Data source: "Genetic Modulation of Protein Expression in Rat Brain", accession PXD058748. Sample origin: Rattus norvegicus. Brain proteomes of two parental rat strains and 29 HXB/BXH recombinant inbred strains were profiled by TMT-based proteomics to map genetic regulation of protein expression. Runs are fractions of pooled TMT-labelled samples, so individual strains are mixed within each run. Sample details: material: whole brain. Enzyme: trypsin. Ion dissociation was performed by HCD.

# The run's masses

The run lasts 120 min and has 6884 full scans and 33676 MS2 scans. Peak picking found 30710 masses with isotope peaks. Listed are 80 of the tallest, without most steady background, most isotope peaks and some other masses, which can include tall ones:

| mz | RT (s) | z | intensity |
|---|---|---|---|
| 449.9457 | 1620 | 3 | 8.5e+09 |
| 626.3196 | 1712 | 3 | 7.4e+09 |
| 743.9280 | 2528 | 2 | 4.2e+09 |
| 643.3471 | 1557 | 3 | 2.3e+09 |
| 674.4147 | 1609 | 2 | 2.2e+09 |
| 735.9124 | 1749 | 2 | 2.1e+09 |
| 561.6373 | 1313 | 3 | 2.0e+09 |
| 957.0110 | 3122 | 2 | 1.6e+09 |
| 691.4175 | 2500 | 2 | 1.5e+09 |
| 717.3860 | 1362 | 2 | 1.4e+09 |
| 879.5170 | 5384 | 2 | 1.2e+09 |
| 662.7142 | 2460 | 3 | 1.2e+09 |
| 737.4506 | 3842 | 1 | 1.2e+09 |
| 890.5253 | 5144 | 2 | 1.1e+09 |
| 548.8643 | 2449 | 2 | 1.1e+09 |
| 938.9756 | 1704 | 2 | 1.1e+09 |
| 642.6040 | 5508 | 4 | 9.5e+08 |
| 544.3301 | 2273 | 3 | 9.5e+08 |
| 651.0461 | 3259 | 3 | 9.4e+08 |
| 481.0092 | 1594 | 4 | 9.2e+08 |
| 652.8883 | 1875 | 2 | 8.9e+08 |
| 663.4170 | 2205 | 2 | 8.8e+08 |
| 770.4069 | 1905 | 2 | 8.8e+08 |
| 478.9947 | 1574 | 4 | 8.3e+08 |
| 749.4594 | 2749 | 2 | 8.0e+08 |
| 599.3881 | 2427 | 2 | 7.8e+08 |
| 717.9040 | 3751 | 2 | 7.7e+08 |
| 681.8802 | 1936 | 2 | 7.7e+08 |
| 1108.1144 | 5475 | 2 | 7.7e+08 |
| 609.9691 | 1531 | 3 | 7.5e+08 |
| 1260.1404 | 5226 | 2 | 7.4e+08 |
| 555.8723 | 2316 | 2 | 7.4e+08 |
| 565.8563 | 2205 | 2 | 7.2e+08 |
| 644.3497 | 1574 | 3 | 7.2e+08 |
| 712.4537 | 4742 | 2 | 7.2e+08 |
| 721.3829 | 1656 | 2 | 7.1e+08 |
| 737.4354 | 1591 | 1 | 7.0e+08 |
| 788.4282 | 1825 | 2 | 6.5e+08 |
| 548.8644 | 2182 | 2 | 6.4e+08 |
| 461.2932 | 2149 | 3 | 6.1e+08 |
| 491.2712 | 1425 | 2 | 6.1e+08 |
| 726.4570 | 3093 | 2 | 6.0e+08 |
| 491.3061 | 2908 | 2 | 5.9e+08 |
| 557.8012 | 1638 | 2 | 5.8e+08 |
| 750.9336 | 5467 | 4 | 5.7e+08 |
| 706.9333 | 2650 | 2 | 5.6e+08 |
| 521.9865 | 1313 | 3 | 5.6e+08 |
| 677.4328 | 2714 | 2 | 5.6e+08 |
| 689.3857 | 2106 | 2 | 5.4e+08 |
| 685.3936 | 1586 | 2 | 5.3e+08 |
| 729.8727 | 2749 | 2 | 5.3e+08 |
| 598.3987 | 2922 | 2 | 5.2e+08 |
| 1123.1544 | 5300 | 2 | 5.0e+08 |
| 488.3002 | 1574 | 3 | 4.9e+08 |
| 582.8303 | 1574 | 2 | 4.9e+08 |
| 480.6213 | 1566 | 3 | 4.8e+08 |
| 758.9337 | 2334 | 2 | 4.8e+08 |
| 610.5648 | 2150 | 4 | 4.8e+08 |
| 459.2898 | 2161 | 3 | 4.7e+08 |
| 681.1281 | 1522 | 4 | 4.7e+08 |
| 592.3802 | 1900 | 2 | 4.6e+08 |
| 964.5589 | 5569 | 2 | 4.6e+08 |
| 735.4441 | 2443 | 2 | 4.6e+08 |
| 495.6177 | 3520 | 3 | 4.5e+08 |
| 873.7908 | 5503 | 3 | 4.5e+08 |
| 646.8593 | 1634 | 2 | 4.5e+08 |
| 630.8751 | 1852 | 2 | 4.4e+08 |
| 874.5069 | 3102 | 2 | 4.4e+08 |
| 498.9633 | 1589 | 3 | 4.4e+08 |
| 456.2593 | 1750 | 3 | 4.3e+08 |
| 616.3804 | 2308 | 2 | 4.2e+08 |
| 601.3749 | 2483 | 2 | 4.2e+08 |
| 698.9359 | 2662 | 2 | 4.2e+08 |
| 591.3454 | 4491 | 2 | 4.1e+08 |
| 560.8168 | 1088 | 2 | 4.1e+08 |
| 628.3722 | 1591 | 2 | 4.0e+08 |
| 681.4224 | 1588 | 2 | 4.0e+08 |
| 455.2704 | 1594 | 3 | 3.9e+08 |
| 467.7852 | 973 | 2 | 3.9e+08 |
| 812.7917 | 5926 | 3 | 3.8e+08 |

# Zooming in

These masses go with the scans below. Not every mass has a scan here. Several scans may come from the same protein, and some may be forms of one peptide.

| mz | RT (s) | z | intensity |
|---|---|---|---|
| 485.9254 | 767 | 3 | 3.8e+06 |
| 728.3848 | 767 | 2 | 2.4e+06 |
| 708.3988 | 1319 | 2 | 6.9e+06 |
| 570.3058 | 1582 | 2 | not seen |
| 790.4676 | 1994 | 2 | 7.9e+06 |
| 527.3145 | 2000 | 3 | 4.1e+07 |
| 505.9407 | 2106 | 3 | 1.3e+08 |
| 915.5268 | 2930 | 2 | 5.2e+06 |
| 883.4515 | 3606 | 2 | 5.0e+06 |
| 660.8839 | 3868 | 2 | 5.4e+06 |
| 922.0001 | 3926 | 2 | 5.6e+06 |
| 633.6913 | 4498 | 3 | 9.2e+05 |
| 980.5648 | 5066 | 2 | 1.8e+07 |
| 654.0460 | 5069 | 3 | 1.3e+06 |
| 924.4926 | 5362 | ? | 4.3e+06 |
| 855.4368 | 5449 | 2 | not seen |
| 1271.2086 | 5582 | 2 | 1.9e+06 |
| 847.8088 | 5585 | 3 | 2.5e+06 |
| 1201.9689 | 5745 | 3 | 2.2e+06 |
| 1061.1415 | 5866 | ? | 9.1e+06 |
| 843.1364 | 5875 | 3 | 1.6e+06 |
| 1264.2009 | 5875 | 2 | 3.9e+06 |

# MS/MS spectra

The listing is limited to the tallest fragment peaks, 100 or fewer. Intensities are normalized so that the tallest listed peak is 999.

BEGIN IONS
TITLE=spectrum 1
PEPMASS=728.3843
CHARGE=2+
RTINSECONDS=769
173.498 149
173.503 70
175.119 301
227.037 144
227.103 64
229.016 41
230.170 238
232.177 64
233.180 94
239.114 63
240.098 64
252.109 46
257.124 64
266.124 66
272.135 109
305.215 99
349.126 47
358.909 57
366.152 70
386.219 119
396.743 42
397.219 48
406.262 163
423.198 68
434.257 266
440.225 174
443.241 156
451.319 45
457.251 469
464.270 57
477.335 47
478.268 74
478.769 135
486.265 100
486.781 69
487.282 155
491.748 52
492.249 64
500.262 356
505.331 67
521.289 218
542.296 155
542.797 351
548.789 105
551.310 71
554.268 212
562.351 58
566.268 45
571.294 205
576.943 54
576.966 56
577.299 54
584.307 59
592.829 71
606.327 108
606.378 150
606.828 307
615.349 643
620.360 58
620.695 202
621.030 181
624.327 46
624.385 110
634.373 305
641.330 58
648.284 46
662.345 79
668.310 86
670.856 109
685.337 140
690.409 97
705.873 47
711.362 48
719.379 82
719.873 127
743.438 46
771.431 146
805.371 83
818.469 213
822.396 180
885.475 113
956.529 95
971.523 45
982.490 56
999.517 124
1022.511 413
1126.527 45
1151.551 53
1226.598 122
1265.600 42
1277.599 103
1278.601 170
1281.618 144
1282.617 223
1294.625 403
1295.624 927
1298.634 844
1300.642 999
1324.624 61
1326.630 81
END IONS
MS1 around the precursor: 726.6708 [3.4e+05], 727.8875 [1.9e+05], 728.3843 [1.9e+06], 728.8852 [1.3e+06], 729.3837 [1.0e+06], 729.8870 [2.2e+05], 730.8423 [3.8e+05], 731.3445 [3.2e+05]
Peak identities:
175.119 y1
272.135 y2-NH3
305.215 intact tag
366.152 internal HNN
406.262 a1
434.257 b1
440.225 y4-NH3
443.241 b5^2
457.251 y4
491.748 b6-NH3^2
492.249 b6-NH3^2 M+1
500.262 b6^2
521.289 b2
548.789 b7^2
554.268 y5-NH3
571.294 y5
584.307 b8^2
606.378 a3
634.373 b3
641.330 b9^2
668.310 y6-NH3
685.337 y6
719.379 prec-H2O^2
719.873 prec-NH3^2
743.438 a4
771.431 b4
805.371 y7-NH3
822.396 y7
885.475 b5
971.523 a6
982.490 b6-NH3
999.517 b6
1022.511 y9
Putative IDs:
1. (tmtpro)-ESLHNNPANR (99%)

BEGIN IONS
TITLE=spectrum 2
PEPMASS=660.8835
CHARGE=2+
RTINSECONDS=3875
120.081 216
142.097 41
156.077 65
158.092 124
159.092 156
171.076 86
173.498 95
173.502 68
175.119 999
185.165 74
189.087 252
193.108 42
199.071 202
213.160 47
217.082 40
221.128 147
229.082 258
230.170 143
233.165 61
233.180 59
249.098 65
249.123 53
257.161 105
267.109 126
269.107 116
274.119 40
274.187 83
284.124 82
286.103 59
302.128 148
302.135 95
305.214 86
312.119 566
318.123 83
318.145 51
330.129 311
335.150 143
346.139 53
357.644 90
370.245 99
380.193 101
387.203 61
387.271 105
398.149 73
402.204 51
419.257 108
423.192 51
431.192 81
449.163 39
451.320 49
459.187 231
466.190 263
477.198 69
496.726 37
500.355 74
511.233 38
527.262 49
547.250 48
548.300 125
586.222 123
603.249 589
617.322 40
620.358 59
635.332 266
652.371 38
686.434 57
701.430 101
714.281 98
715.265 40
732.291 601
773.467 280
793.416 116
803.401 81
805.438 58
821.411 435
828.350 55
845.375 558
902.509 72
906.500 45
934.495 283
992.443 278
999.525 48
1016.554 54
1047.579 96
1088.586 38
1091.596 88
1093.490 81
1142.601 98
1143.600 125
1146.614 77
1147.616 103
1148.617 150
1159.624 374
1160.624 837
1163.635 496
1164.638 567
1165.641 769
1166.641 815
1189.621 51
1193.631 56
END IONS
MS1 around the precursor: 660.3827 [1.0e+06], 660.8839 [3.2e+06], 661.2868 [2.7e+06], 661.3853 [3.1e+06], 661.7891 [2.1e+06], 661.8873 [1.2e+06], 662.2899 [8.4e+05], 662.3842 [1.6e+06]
Peak identities:
158.092 y1-NH3
159.092 immonium W
175.119 y1
257.161 y2-NH3
274.187 y2
305.214 intact tag
370.245 y3-NH3
387.203 internal SWI
387.271 y3
419.257 b1
500.355 y4
548.300 b2
617.322 b3-H2O
635.332 b3
652.371 prec-NH3^2
686.434 y5
773.467 y6
793.416 a4
803.401 b4-H2O
821.411 b4
902.509 y7
906.500 a5
934.495 b5
1047.579 b6
Putative IDs:
1. (tmtpro)-NESWILVR (99%)

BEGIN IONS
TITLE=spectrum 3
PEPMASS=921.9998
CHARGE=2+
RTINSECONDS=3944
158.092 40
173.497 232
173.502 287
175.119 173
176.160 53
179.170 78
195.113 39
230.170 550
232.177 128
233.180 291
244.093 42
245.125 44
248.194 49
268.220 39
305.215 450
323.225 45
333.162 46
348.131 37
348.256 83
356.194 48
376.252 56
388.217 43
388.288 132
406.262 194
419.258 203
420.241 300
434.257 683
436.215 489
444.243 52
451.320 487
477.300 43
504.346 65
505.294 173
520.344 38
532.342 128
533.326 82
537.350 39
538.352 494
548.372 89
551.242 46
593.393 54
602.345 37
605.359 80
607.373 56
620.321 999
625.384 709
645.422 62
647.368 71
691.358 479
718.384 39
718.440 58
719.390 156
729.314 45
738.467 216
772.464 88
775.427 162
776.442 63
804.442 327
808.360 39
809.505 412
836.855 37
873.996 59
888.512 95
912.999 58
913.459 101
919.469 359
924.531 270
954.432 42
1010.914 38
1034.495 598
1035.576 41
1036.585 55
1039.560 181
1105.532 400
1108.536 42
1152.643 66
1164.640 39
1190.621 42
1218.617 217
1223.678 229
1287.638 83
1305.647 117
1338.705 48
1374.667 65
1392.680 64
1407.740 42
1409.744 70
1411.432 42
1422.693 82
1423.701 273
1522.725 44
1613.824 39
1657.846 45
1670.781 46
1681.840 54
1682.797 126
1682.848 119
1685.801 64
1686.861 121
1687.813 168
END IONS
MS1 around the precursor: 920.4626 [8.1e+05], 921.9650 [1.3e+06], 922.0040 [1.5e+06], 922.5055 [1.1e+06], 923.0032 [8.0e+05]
Peak identities:
305.215 intact tag
406.262 a1
434.257 b1
451.320 y1
477.300 a2
505.294 b2
520.344 y2-H2O
538.352 y2
607.373 y3-H2O
620.321 b3
625.384 y3
691.358 b4
738.467 y4
776.442 a5
804.442 b5
809.505 y5
912.999 prec-H2O^2
919.469 b6
924.531 y6
1034.495 b7
1039.560 y7
1105.532 b8
1152.643 y8
1190.621 a9
1218.617 b9
1223.678 y9
1287.638 b10-H2O
1305.647 b10
1338.705 y10
1374.667 b11-H2O
1392.680 b11
1409.744 y11
Putative IDs:
1. (tmtpro)-EADAIDDALSSK(tmtpro) (99%)

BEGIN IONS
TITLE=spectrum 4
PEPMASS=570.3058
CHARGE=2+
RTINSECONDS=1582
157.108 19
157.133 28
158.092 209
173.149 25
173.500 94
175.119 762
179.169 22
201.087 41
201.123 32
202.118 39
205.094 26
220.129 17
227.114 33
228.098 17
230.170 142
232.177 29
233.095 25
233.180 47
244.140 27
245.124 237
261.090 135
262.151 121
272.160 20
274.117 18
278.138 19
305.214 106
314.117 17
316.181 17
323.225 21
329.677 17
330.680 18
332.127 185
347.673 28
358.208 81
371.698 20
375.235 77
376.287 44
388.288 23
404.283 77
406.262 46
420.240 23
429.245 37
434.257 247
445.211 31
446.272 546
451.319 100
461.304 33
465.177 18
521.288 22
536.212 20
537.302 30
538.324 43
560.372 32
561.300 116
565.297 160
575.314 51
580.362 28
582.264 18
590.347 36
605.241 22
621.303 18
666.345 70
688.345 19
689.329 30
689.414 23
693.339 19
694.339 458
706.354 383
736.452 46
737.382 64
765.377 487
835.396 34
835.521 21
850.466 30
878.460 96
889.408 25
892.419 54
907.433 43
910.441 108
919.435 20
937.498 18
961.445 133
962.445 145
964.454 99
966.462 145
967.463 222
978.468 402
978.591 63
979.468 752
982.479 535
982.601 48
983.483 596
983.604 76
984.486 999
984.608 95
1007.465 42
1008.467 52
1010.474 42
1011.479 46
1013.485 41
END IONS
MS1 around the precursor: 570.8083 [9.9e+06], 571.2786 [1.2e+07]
Peak identities:
157.108 y1-H2O
158.092 y1-NH3
175.119 y1
244.140 y2-H2O
245.124 y2-NH3
262.151 y2
272.160 internal ALS
305.214 intact tag
314.117 internal MEA-H2O
332.127 internal MEA
358.208 y3-NH3
375.235 y3
406.262 a1
429.245 y4-NH3
434.257 b1
445.211 internal MEAL
446.272 y4
537.302 a2
561.300 prec-H2O^2
565.297 b2
575.314 y5
666.345 a3
688.345 y6-H2O
689.329 y6-NH3
694.339 b3
706.354 y6
737.382 a4
765.377 b4
850.466 a5
878.460 b5
Putative IDs:
1. (tmtpro)-EMEALSR (99%)

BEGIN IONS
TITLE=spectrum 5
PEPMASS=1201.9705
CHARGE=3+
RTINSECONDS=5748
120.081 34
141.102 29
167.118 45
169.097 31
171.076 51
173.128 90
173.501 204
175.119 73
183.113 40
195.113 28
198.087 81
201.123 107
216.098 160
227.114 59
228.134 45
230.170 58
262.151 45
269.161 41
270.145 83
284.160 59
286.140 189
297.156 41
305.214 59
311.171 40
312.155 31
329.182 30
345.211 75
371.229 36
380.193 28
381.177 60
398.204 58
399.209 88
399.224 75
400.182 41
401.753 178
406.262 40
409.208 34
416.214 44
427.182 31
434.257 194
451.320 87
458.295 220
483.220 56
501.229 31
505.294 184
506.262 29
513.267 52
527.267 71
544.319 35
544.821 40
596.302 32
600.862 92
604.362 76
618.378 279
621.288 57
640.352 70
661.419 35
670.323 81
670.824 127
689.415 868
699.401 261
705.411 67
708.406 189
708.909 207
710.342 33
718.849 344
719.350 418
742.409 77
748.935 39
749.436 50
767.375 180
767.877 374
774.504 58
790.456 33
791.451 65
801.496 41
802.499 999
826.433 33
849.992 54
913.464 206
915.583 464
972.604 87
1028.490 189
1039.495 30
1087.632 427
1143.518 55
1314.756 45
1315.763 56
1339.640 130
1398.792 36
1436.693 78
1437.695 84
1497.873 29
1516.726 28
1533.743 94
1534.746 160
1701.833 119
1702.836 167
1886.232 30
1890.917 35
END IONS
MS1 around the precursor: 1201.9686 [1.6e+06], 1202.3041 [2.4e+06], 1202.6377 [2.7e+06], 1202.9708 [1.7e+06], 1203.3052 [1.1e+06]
Peak identities:
141.102 internal PA-CO
167.118 internal PP-CO
169.097 internal PA
173.128 internal TV-CO
175.119 y1
183.113 internal TV-H2O
195.113 internal PP
198.087 internal NT-H2O
201.123 internal TV
216.098 internal NT
228.134 internal IN
262.151 y2
270.145 internal TPA
286.140 internal IGD
305.214 intact tag
311.171 internal INT-H2O
312.155 internal PVD
329.182 internal INT
399.209 y3
399.224 internal IIGD
400.182 internal GDIN
406.262 a1
409.208 internal PPVD
416.214 internal NTVT
427.182 internal PVDD
434.257 b1
505.294 b2
506.262 internal PPPVD
527.267 y4
618.378 b3
621.288 internal PPPVDD
640.352 y5
661.419 a4
670.323 y11^2
670.824 y11^2 M+1
689.415 b4
710.342 y12-NH3^2
718.849 y12^2
719.350 y12^2 M+1
767.375 y13^2
774.504 a5
802.499 b5
826.433 y6
913.464 y7
915.583 b6
972.604 b7
1028.490 y8
1087.632 b8
1143.518 y9
1314.756 b10
1315.763 b10 M+1
1339.640 y11
1398.792 b11-NH3
1436.693 y12
1437.695 y12 M+1
1516.726 y13-NH3
1533.743 y13
1534.746 y13 M+1
1701.833 y15
1702.836 y15 M+1
Putative IDs:
1. (tmtpro)-EALAIIGDINTVTVSTPAPPPVDDSWLQHSR (99%)

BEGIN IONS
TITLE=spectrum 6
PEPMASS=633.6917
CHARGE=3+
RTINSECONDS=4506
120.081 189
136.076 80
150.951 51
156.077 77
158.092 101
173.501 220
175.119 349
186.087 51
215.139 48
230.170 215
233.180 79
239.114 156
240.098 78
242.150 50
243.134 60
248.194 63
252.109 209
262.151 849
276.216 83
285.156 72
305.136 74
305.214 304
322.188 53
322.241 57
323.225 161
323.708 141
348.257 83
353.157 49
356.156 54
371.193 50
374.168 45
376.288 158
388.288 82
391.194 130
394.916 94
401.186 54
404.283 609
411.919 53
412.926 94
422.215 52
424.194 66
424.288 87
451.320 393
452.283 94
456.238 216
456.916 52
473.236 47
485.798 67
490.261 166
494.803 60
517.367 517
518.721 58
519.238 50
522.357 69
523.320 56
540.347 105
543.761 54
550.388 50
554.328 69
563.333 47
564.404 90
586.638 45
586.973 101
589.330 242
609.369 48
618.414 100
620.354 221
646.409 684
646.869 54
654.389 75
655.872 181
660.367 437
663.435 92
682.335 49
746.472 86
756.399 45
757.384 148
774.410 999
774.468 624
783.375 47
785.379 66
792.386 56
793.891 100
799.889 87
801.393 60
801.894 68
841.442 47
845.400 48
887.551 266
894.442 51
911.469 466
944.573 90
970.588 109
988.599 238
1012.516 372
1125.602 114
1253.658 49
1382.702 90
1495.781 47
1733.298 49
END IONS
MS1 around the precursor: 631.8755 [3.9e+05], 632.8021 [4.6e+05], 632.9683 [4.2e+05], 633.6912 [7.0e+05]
Peak identities:
158.092 y1-NH3
175.119 y1
186.087 internal NA
215.139 internal LT
239.114 internal TH
242.150 internal QL
243.134 internal LE
252.109 internal HN
262.151 y2
285.156 internal NAV
305.214 intact tag
353.157 internal THN
371.193 internal LEQ
374.168 y3-NH3
376.288 a1
391.194 y3
404.283 b1
422.215 internal HNAV
424.194 internal THNA
456.238 y8^2
473.236 y4-NH3
490.261 y4
517.367 b2
554.328 b7-H2O^2
563.333 b7^2
589.330 y5
618.414 a3
620.354 b8^2
646.409 b3
646.869 b9-H2O^2
655.872 b9^2
660.367 y6
746.472 a4
756.399 y7-H2O
757.384 y7-NH3
774.410 y7
774.468 b4
887.551 b5
894.442 y8-NH3
911.469 y8
970.588 b6-H2O
988.599 b6
1012.516 y9
1125.602 y10
1253.658 y11
1382.702 y12
1495.781 y13
Putative IDs:
1. (tmtpro)-VLEQLTHNAVVESR (99%)

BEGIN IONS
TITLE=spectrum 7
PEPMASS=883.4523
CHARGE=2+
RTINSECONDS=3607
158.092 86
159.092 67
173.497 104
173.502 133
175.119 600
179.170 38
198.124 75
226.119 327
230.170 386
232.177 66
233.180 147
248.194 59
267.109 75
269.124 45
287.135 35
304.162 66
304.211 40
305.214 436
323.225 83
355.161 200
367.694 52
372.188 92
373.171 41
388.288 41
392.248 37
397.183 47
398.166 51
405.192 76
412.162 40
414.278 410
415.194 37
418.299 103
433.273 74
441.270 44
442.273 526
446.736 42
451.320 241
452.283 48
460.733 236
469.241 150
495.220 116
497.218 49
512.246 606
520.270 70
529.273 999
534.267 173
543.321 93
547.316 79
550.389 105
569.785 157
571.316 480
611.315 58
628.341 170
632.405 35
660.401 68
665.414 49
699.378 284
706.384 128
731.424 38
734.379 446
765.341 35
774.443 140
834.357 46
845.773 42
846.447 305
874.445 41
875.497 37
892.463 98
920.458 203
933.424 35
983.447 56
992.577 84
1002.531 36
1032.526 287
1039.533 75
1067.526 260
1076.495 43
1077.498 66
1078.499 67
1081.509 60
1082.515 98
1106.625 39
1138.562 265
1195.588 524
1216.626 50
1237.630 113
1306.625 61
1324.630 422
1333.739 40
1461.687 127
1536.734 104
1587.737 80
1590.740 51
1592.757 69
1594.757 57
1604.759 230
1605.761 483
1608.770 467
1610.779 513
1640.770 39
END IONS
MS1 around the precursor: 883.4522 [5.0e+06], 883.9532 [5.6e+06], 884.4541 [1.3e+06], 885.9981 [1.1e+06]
Peak identities:
158.092 y1-NH3
159.092 immonium W
175.119 y1
198.124 internal PQ-CO
226.119 internal PQ
287.135 y2-NH3
304.162 y2
305.214 intact tag
355.161 internal PQE
405.192 internal WFA
414.278 a1
415.194 y3-NH3
442.273 b1
497.218 internal YWF
512.246 y4-NH3
529.273 y4
534.267 b5^2
543.321 a2
569.785 b6^2
571.316 b2
611.315 y5-NH3
628.341 y5
699.378 y6
706.384 a3
734.379 b3
846.447 y7
874.445 prec-H2O^2
892.463 a4
920.458 b4
1032.526 y8
1039.533 a5
1067.526 b5
1138.562 b6
1195.588 y9
1237.630 b7
1306.625 y10-H2O
1324.630 y10
Putative IDs:
1. (tmtpro)-HEYWFAVPQER (99%)

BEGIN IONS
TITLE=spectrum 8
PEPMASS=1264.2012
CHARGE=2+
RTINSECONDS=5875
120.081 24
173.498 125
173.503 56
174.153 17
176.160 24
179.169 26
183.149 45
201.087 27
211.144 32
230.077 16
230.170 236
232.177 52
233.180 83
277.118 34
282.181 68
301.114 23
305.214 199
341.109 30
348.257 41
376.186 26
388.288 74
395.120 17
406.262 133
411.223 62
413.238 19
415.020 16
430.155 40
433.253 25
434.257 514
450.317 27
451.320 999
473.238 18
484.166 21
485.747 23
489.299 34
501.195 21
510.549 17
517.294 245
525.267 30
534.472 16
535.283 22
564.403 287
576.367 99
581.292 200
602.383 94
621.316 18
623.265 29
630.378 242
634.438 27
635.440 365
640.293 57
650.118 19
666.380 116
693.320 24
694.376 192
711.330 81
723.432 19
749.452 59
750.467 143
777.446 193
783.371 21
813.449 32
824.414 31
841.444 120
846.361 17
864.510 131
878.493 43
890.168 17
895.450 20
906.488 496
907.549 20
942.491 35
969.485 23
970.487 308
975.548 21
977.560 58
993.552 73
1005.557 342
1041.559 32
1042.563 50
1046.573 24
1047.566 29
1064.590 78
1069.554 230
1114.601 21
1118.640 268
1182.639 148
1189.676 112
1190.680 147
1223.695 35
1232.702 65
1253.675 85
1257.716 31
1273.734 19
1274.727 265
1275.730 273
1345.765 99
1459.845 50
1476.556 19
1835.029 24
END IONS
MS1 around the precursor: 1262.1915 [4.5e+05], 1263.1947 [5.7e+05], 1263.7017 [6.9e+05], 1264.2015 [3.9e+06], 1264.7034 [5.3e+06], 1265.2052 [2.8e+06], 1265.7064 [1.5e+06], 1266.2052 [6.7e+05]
Peak identities:
120.081 immonium F
183.149 internal PL-CO
201.087 internal AE
211.144 internal PL
230.077 internal ND
277.118 internal FE
282.181 internal LAP
301.114 internal NDA
305.214 intact tag
376.186 internal FEV
406.262 a1
411.223 internal PLAE
413.238 internal EVLA
430.155 internal AEND
434.257 b1
451.320 y1
517.294 b2-CH4SO
525.267 internal PLAEN
564.403 y2
581.292 b2
630.378 b3-CH4SO
635.440 y3
640.293 internal PLAEND
666.380 a3
694.376 b3
750.467 y4
777.446 b4-CH4SO
813.449 a4
841.444 b4
864.510 y5
906.488 b5-CH4SO
942.491 a5
970.487 b5
975.548 y6-H2O
993.552 y6
1005.557 b6-CH4SO
1041.559 a6
1046.573 y7-H2O
1064.590 y7
1069.554 b6
1118.640 b7-CH4SO
1182.639 b7
1189.676 b8-CH4SO
1190.680 b8-CH4SO M+1
1253.675 b8
1274.727 y9
1275.730 y9 M+1
1345.765 y10
Putative IDs:
1. (tmtpro)-EM(ox)IFEVLAPLAENDAIK(tmtpro) (99%)

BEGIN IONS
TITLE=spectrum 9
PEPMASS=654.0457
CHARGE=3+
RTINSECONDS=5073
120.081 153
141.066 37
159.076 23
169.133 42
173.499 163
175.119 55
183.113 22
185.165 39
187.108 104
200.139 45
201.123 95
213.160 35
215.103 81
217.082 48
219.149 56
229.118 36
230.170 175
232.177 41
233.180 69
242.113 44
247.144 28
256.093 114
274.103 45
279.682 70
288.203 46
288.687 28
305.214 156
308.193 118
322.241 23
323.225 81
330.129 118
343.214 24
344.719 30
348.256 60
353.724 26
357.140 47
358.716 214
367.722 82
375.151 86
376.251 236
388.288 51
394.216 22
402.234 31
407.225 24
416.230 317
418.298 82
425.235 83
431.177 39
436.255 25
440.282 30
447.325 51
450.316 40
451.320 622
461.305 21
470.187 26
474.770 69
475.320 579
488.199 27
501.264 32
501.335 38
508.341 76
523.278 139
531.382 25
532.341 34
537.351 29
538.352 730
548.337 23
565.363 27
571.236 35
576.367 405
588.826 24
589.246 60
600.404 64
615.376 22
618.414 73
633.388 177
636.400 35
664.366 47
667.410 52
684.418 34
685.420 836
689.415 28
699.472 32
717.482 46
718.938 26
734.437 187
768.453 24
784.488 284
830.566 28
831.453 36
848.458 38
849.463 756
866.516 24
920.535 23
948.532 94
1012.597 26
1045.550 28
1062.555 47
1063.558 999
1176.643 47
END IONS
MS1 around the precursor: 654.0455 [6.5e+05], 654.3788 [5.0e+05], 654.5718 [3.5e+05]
Peak identities:
120.081 immonium F
141.066 internal TG-H2O
159.076 internal TG
183.113 internal VT-H2O
185.165 internal IV-CO
187.108 internal DV-CO
201.123 internal VT
213.160 internal IV
215.103 internal DV
217.082 internal TD
219.149 internal VF-CO
229.118 internal DI
247.144 internal VF
256.093 internal GTD-H2O
274.103 internal GTD
305.214 intact tag
330.129 internal DVD
343.214 y3^2
348.256 a1
375.151 internal TGTD
376.251 b1
431.177 internal TDVD
440.282 y5-H2O^2
447.325 a2
451.320 y1
475.320 b2
538.352 y2
576.367 b3
615.376 b4-H2O
633.388 b4
667.410 y3-H2O
685.420 y3
734.437 b5
784.488 y4
831.453 b6-H2O
849.463 b6
920.535 a7
948.532 b7
1012.597 y6
1045.550 b8-H2O
1063.558 b8
1176.643 b9
Putative IDs:
1. (tmtpro)-AVTGTDVDIVFSK(tmtpro) (99%)

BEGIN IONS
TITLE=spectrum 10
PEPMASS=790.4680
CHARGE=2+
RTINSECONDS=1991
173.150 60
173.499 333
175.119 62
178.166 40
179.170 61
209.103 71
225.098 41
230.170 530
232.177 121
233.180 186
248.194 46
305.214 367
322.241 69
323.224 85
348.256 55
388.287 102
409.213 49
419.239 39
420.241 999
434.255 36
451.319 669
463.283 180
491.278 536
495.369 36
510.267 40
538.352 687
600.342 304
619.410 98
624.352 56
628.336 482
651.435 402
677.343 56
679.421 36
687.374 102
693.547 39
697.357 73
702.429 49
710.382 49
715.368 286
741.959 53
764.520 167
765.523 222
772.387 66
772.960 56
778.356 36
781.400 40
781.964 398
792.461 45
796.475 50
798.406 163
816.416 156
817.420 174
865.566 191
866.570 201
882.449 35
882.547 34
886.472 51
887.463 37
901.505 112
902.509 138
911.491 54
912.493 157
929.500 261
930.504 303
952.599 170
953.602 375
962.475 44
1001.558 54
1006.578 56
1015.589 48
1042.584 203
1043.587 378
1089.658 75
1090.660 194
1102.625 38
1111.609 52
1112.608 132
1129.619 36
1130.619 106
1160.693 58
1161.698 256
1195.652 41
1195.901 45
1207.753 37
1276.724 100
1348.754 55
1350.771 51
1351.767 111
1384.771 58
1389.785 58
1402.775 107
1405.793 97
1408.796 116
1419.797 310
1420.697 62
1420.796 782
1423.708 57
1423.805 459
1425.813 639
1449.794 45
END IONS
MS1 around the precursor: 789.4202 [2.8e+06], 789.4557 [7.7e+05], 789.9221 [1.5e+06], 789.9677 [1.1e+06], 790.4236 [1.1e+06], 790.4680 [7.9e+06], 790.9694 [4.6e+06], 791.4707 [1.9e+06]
Peak identities:
209.103 internal AH
225.098 internal HS
305.214 intact tag
420.241 b1
451.319 y1
463.283 a2
491.278 b2
538.352 y2
600.342 a3
628.336 b3
651.435 y3
687.374 a4
697.357 b4-H2O
715.368 b4
764.520 y4
798.406 b5-H2O
816.416 b5
865.566 y5
866.570 y5 M+1
901.505 a6
911.491 b6-H2O
929.500 b6
930.504 b6 M+1
952.599 y6
1042.584 b7
1089.658 y7
1111.609 b8-H2O
1129.619 b8
1160.693 y8
Putative IDs:
1. (tmtpro)-DAHSTLLSK(tmtpro) (99%)

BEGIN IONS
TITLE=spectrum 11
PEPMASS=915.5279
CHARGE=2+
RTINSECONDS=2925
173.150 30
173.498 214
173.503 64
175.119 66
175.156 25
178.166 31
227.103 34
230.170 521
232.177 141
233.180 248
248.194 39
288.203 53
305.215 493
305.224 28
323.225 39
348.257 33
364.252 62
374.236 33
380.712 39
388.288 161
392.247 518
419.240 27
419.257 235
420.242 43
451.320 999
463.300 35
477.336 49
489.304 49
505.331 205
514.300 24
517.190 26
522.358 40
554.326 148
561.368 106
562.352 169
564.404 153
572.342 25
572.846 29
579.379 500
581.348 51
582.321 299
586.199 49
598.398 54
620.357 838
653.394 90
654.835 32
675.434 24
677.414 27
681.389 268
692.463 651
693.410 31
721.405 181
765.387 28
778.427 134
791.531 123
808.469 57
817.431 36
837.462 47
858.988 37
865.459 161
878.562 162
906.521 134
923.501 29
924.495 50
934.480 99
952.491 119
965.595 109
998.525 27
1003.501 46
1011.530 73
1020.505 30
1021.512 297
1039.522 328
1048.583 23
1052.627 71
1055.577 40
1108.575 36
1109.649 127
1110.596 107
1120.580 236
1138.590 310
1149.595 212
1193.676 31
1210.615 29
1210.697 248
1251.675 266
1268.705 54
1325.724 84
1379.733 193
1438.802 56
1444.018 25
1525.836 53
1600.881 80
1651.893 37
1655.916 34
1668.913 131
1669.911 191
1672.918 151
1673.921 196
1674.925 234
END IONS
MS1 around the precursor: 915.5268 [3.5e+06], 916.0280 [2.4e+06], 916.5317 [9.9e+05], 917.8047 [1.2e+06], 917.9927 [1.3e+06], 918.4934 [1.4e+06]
Peak identities:
305.215 intact tag
364.252 a1
392.247 b1
451.320 y1
477.336 a2
505.331 b2
561.368 y2-H2O
562.352 y2-NH3
579.379 y2
620.357 b3
675.434 y3-NH3
692.463 y3
693.410 a4
721.405 b4
778.427 b5
791.531 y4
837.462 a6
865.459 b6
878.562 y5
906.521 prec-H2O^2
924.495 a7
934.480 b7-H2O
952.491 b7
965.595 y6
1011.530 a8
1021.512 b8-H2O
1039.522 b8
1052.627 y7
1109.649 y8
1110.596 a9
1120.580 b9-H2O
1138.590 b9
1193.676 y9-NH3
1210.697 y9
1251.675 b10
1325.724 y10
1379.733 b11
1438.802 y11
Putative IDs:
1. (tmtpro)-SLDTGSSSVLQK(tmtpro) (99%)
Looks chimeric with: (tmtpro)-NYVPEDEDLK(tmtpro)/2 at m/z 915.49, with y2 564.404, b2 582.321, b3 681.389, y4 808.469, y5 923.501, y7 1149.595

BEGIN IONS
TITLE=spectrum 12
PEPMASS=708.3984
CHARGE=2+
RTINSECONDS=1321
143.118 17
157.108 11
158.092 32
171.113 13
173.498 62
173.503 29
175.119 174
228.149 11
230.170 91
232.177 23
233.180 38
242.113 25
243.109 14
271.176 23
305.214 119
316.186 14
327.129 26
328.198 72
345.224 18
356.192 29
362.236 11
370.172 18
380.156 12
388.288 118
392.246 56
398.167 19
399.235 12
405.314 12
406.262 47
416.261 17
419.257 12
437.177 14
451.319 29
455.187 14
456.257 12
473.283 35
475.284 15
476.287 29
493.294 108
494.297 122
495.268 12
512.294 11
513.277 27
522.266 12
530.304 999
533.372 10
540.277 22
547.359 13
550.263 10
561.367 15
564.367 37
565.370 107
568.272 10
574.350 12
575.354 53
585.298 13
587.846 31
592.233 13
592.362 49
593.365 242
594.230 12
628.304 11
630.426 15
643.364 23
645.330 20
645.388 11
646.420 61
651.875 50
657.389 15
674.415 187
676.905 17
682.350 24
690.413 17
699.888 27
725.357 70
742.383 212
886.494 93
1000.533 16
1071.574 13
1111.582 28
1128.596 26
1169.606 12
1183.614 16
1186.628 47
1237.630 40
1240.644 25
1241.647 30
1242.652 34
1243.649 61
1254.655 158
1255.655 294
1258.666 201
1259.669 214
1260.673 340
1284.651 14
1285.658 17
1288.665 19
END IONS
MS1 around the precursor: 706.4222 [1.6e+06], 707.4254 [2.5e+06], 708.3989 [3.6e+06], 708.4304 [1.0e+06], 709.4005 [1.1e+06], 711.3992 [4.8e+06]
Peak identities:
143.118 internal GL-CO
157.108 y1-H2O
158.092 y1-NH3
171.113 internal GL
175.119 y1
242.113 b2
243.109 internal GGAG
271.176 y2-NH3
305.214 intact tag
327.129 internal PDGG
328.198 y3-NH3
345.224 y3
398.167 internal PDGGA
399.235 y4-NH3
416.261 y4
455.187 internal PDGGAG
456.257 y5-NH3
473.283 y5
513.277 y6-NH3
530.304 y6
533.372 internal QK(tmtpro)-CO
561.367 internal QK(tmtpro)
587.846 y9^2
628.304 y7-NH3
643.364 y10-NH3^2
645.330 y7
645.388 internal K(tmtpro)PD
646.420 a3
651.875 y10^2
657.389 b3-NH3
674.415 b3
699.888 prec-NH3^2
725.357 y8-NH3
742.383 y8
886.494 b5
1000.533 b7
1071.574 b8
1128.596 b9
Putative IDs:
1. (ac)-AQK(tmtpro)PDGGAGLR (99%)

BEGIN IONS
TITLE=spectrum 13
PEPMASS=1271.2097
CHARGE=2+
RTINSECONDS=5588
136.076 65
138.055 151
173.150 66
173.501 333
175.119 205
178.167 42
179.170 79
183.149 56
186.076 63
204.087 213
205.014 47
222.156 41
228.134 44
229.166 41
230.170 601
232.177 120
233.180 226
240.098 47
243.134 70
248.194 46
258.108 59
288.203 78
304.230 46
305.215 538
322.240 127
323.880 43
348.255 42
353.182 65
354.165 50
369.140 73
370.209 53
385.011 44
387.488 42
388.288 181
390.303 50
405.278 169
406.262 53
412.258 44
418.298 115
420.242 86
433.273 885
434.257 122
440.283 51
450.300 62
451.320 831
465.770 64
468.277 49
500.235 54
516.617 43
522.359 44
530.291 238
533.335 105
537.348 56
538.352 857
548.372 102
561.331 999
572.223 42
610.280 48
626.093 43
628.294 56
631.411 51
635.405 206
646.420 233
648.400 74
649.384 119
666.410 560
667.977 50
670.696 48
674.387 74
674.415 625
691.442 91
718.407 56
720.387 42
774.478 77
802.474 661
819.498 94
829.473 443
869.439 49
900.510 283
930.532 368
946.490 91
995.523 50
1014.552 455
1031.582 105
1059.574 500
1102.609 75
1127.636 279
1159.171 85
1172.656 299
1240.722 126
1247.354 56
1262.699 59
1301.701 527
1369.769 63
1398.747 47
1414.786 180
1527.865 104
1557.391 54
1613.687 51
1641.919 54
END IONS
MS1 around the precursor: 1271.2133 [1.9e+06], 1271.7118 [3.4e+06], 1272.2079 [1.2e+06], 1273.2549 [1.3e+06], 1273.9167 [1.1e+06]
Peak identities:
136.076 immonium Y
228.134 internal LN
240.098 internal QE-H2O
243.134 internal EL
258.108 internal QE
305.215 intact tag
370.209 internal QLQ
405.278 a1
412.258 internal LLNA
433.273 b1
451.320 y1
500.235 internal QELE
533.335 a2
538.352 y2
561.331 b2
646.420 a3
648.400 y3-H2O
649.384 y3-NH3
666.410 y3
674.415 b3
774.478 a4
802.474 b4
829.473 y4
900.510 y5
930.532 b5
1014.552 y6
1031.582 a6
1059.574 b6
1127.636 y7
1172.656 b7
1240.722 y8
1262.699 prec-NH3^2
1301.701 b8
1369.769 y9
1414.786 b9
1527.865 b10
1641.919 b11
Putative IDs:
1. (tmtpro)-QQLQQELELLNAYQSK(tmtpro) (99%)

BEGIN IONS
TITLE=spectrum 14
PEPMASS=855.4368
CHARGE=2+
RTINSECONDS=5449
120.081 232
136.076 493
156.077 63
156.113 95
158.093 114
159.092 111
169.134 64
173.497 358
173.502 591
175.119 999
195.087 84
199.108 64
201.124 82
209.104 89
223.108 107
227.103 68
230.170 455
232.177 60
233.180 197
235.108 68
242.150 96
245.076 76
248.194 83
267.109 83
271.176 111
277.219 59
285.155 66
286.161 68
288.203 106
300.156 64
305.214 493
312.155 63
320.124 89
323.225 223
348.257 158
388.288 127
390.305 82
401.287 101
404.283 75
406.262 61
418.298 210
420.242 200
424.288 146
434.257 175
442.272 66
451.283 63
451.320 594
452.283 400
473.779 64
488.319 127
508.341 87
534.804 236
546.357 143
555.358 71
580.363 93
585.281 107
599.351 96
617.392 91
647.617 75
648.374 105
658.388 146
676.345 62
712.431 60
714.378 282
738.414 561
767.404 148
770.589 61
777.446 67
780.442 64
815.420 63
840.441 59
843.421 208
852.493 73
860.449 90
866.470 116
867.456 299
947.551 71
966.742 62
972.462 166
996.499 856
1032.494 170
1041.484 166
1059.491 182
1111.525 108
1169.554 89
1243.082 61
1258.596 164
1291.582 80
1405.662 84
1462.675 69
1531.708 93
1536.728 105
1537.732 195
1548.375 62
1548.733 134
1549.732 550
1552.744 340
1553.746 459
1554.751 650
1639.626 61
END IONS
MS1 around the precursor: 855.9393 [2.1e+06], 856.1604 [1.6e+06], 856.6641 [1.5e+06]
Peak identities:
120.081 immonium F
136.076 immonium Y
158.093 y1-NH3
175.119 y1
271.176 y2-NH3
288.203 y2
305.214 intact tag
401.287 y3
424.288 a1
452.283 b1
488.319 y4
599.351 b2
714.378 b3
738.414 y6
815.420 a4
843.421 b4
867.456 y7
972.462 b5
996.499 y8
1041.484 b6-H2O
1059.491 b6
1111.525 y9
1258.596 y10
1291.582 b8-H2O
Putative IDs:
1. (tmtpro)-FFDEESYSLLR (99%)

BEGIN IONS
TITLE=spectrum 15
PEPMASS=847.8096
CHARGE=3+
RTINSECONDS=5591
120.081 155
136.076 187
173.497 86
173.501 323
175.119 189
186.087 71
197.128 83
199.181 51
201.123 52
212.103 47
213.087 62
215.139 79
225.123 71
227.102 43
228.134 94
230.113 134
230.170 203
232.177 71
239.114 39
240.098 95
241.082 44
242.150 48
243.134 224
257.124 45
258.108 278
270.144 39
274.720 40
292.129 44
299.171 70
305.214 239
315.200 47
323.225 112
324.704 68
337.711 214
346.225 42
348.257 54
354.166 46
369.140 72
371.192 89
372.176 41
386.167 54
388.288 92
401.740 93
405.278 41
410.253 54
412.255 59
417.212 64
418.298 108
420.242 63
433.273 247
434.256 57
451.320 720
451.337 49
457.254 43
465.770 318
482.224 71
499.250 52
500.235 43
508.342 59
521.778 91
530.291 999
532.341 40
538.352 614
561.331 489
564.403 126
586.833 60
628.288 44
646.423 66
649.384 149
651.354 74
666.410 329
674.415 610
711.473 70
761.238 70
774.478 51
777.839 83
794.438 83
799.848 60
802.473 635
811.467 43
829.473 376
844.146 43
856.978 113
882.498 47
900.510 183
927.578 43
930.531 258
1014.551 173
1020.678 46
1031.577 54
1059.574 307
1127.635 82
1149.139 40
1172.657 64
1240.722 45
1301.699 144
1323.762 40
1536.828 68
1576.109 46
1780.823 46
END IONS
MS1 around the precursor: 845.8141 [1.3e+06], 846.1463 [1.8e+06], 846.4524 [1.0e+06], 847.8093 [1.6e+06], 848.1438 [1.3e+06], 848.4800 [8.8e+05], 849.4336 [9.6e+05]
Same neutral mass as scan 13, in a different charge state and at about the same time. Recurring here: that scan's y1, y2, y3, y4, y5, y6, y7 and y8.
Peak identities:
136.076 immonium Y
186.087 internal NA
215.139 internal EL-CO
225.123 internal EL-H2O
228.134 internal LN
230.113 internal QE-CO
240.098 internal QE-H2O
242.150 internal QL
243.134 internal EL
257.124 internal QQ
258.108 internal QE
292.129 internal YQ
299.171 internal LNA
305.214 intact tag
324.704 y3-H2O^2
354.166 internal ELE-H2O
371.192 internal QEL
372.176 internal ELE
386.167 internal QQE
405.278 a1
412.255 internal LLNA
433.273 b1
451.320 y1
499.250 internal LQQE
500.235 internal QELE
538.352 y2
561.331 b2
646.423 a3
649.384 y3-NH3
666.410 y3
674.415 b3
774.478 a4
802.473 b4
811.467 y4-H2O
829.473 y4
882.498 y5-H2O
900.510 y5
930.531 b5
1014.551 y6
1031.577 a6
1059.574 b6
1127.635 y7
1172.657 b7
1240.722 y8
1301.699 b8
Putative IDs:
1. (tmtpro)-QQLQQELELLNAYQSK(tmtpro) (99%)

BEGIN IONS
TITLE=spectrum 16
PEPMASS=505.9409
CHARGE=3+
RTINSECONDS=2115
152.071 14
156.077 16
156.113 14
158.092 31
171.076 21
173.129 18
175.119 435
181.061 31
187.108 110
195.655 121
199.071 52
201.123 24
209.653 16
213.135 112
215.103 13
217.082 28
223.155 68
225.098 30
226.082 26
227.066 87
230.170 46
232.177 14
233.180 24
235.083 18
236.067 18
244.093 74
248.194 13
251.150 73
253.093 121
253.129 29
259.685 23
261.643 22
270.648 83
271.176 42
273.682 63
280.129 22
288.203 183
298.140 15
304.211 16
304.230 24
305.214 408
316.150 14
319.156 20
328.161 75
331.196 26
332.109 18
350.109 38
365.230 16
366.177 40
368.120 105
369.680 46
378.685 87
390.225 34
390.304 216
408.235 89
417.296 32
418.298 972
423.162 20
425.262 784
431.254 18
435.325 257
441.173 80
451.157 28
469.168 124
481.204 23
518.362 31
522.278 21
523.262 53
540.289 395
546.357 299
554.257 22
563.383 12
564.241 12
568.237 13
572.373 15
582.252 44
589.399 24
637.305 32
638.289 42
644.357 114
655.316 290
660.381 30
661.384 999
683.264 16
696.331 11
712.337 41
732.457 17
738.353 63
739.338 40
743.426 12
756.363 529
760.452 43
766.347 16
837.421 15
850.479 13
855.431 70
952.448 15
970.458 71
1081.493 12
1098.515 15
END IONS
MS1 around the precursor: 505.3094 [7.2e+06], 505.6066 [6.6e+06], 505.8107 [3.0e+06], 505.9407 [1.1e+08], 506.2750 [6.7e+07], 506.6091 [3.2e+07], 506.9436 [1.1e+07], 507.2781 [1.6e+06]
Peak identities:
158.092 y1-NH3
173.129 internal VT-CO
175.119 y1
187.108 internal DV-CO
199.071 internal TD-H2O
201.123 internal VT
213.135 y3^2
215.103 internal DV
217.082 internal TD
223.155 internal HI-CO
225.098 internal DH-CO
244.093 internal QD
251.150 internal HI
253.093 internal DH
261.643 y4-H2O^2
270.648 y4^2
271.176 y2-NH3
288.203 y2
298.140 internal DVT-H2O
305.214 intact tag
316.150 internal DVT
319.156 y5-H2O^2
328.161 y5^2
332.109 internal TDD
366.177 internal DHI
368.120 internal DDH
369.680 y6-H2O^2
378.685 y6^2
390.304 a1
408.235 y3-NH3
418.298 b1
425.262 y3
469.168 internal TDDH
481.204 internal DDHI
518.362 a2
522.278 y4-H2O
523.262 y4-NH3
540.289 y4
546.357 b2
637.305 y5-H2O
638.289 y5-NH3
644.357 b3-NH3
655.316 y5
661.384 b3
732.457 a4
738.353 y6-H2O
739.338 y6-NH3
743.426 b4-NH3
756.363 y6
760.452 b4
837.421 y7-H2O
855.431 y7
952.448 y8-H2O
970.458 y8
1081.493 y9-NH3
1098.515 y9
Putative IDs:
1. (tmtpro)-LQDVTDDHIR (99%)

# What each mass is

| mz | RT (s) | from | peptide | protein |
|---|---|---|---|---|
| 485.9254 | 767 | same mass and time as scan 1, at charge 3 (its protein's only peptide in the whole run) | (tmtpro)-ESLHNNPANR | Cacng3 (rests on one peptide) |
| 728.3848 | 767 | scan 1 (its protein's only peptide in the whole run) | (tmtpro)-ESLHNNPANR | Cacng3 (rests on one peptide) |
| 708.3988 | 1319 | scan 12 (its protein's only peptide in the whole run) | (ac)-AQK(tmtpro)PDGGAGLR | Maged1 (rests on one peptide) |
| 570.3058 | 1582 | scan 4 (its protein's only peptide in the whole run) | (tmtpro)-EMEALSR | Slc16a7 (rests on one peptide) |
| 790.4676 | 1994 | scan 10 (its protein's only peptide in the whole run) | (tmtpro)-DAHSTLLSK(tmtpro) | Nipsnap1 (rests on one peptide) |
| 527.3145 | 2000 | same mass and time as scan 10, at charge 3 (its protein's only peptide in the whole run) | (tmtpro)-DAHSTLLSK(tmtpro) | Nipsnap1 (rests on one peptide) |
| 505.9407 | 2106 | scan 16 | (tmtpro)-LQDVTDDHIR | Blvrb |
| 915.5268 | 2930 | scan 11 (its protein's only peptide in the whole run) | (tmtpro)-SLDTGSSSVLQK(tmtpro) | Sfr1 (rests on one peptide) |
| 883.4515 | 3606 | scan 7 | (tmtpro)-HEYWFAVPQER | Oxr1 |
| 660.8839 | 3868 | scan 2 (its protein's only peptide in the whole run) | (tmtpro)-NESWILVR | Rusf1 (rests on one peptide) |
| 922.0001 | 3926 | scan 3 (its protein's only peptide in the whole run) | (tmtpro)-EADAIDDALSSK(tmtpro) | Daam1 (rests on one peptide) |
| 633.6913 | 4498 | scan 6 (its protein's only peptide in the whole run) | (tmtpro)-VLEQLTHNAVVESR | Ift122 (rests on one peptide) |
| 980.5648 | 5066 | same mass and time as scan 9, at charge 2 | (tmtpro)-AVTGTDVDIVFSK(tmtpro) | Tppp3 |
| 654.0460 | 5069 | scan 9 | (tmtpro)-AVTGTDVDIVFSK(tmtpro) | Tppp3 |
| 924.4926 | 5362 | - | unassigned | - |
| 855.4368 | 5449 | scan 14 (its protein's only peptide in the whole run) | (tmtpro)-FFDEESYSLLR | Ssr4 (rests on one peptide) |
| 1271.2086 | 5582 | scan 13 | (tmtpro)-QQLQQELELLNAYQSK(tmtpro) | Taok2 |
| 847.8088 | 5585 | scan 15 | (tmtpro)-QQLQQELELLNAYQSK(tmtpro) | Taok2 |
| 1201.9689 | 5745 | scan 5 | (tmtpro)-EALAIIGDINTVTVSTPAPPPVDDSWLQHSR | Dnm3 |
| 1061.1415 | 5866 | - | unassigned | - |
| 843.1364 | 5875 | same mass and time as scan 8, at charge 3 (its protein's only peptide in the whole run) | (tmtpro)-EM(ox)IFEVLAPLAENDAIK(tmtpro) | Rap1gds1 (rests on one peptide) |
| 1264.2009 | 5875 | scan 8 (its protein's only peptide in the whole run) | (tmtpro)-EM(ox)IFEVLAPLAENDAIK(tmtpro) | Rap1gds1 (rests on one peptide) |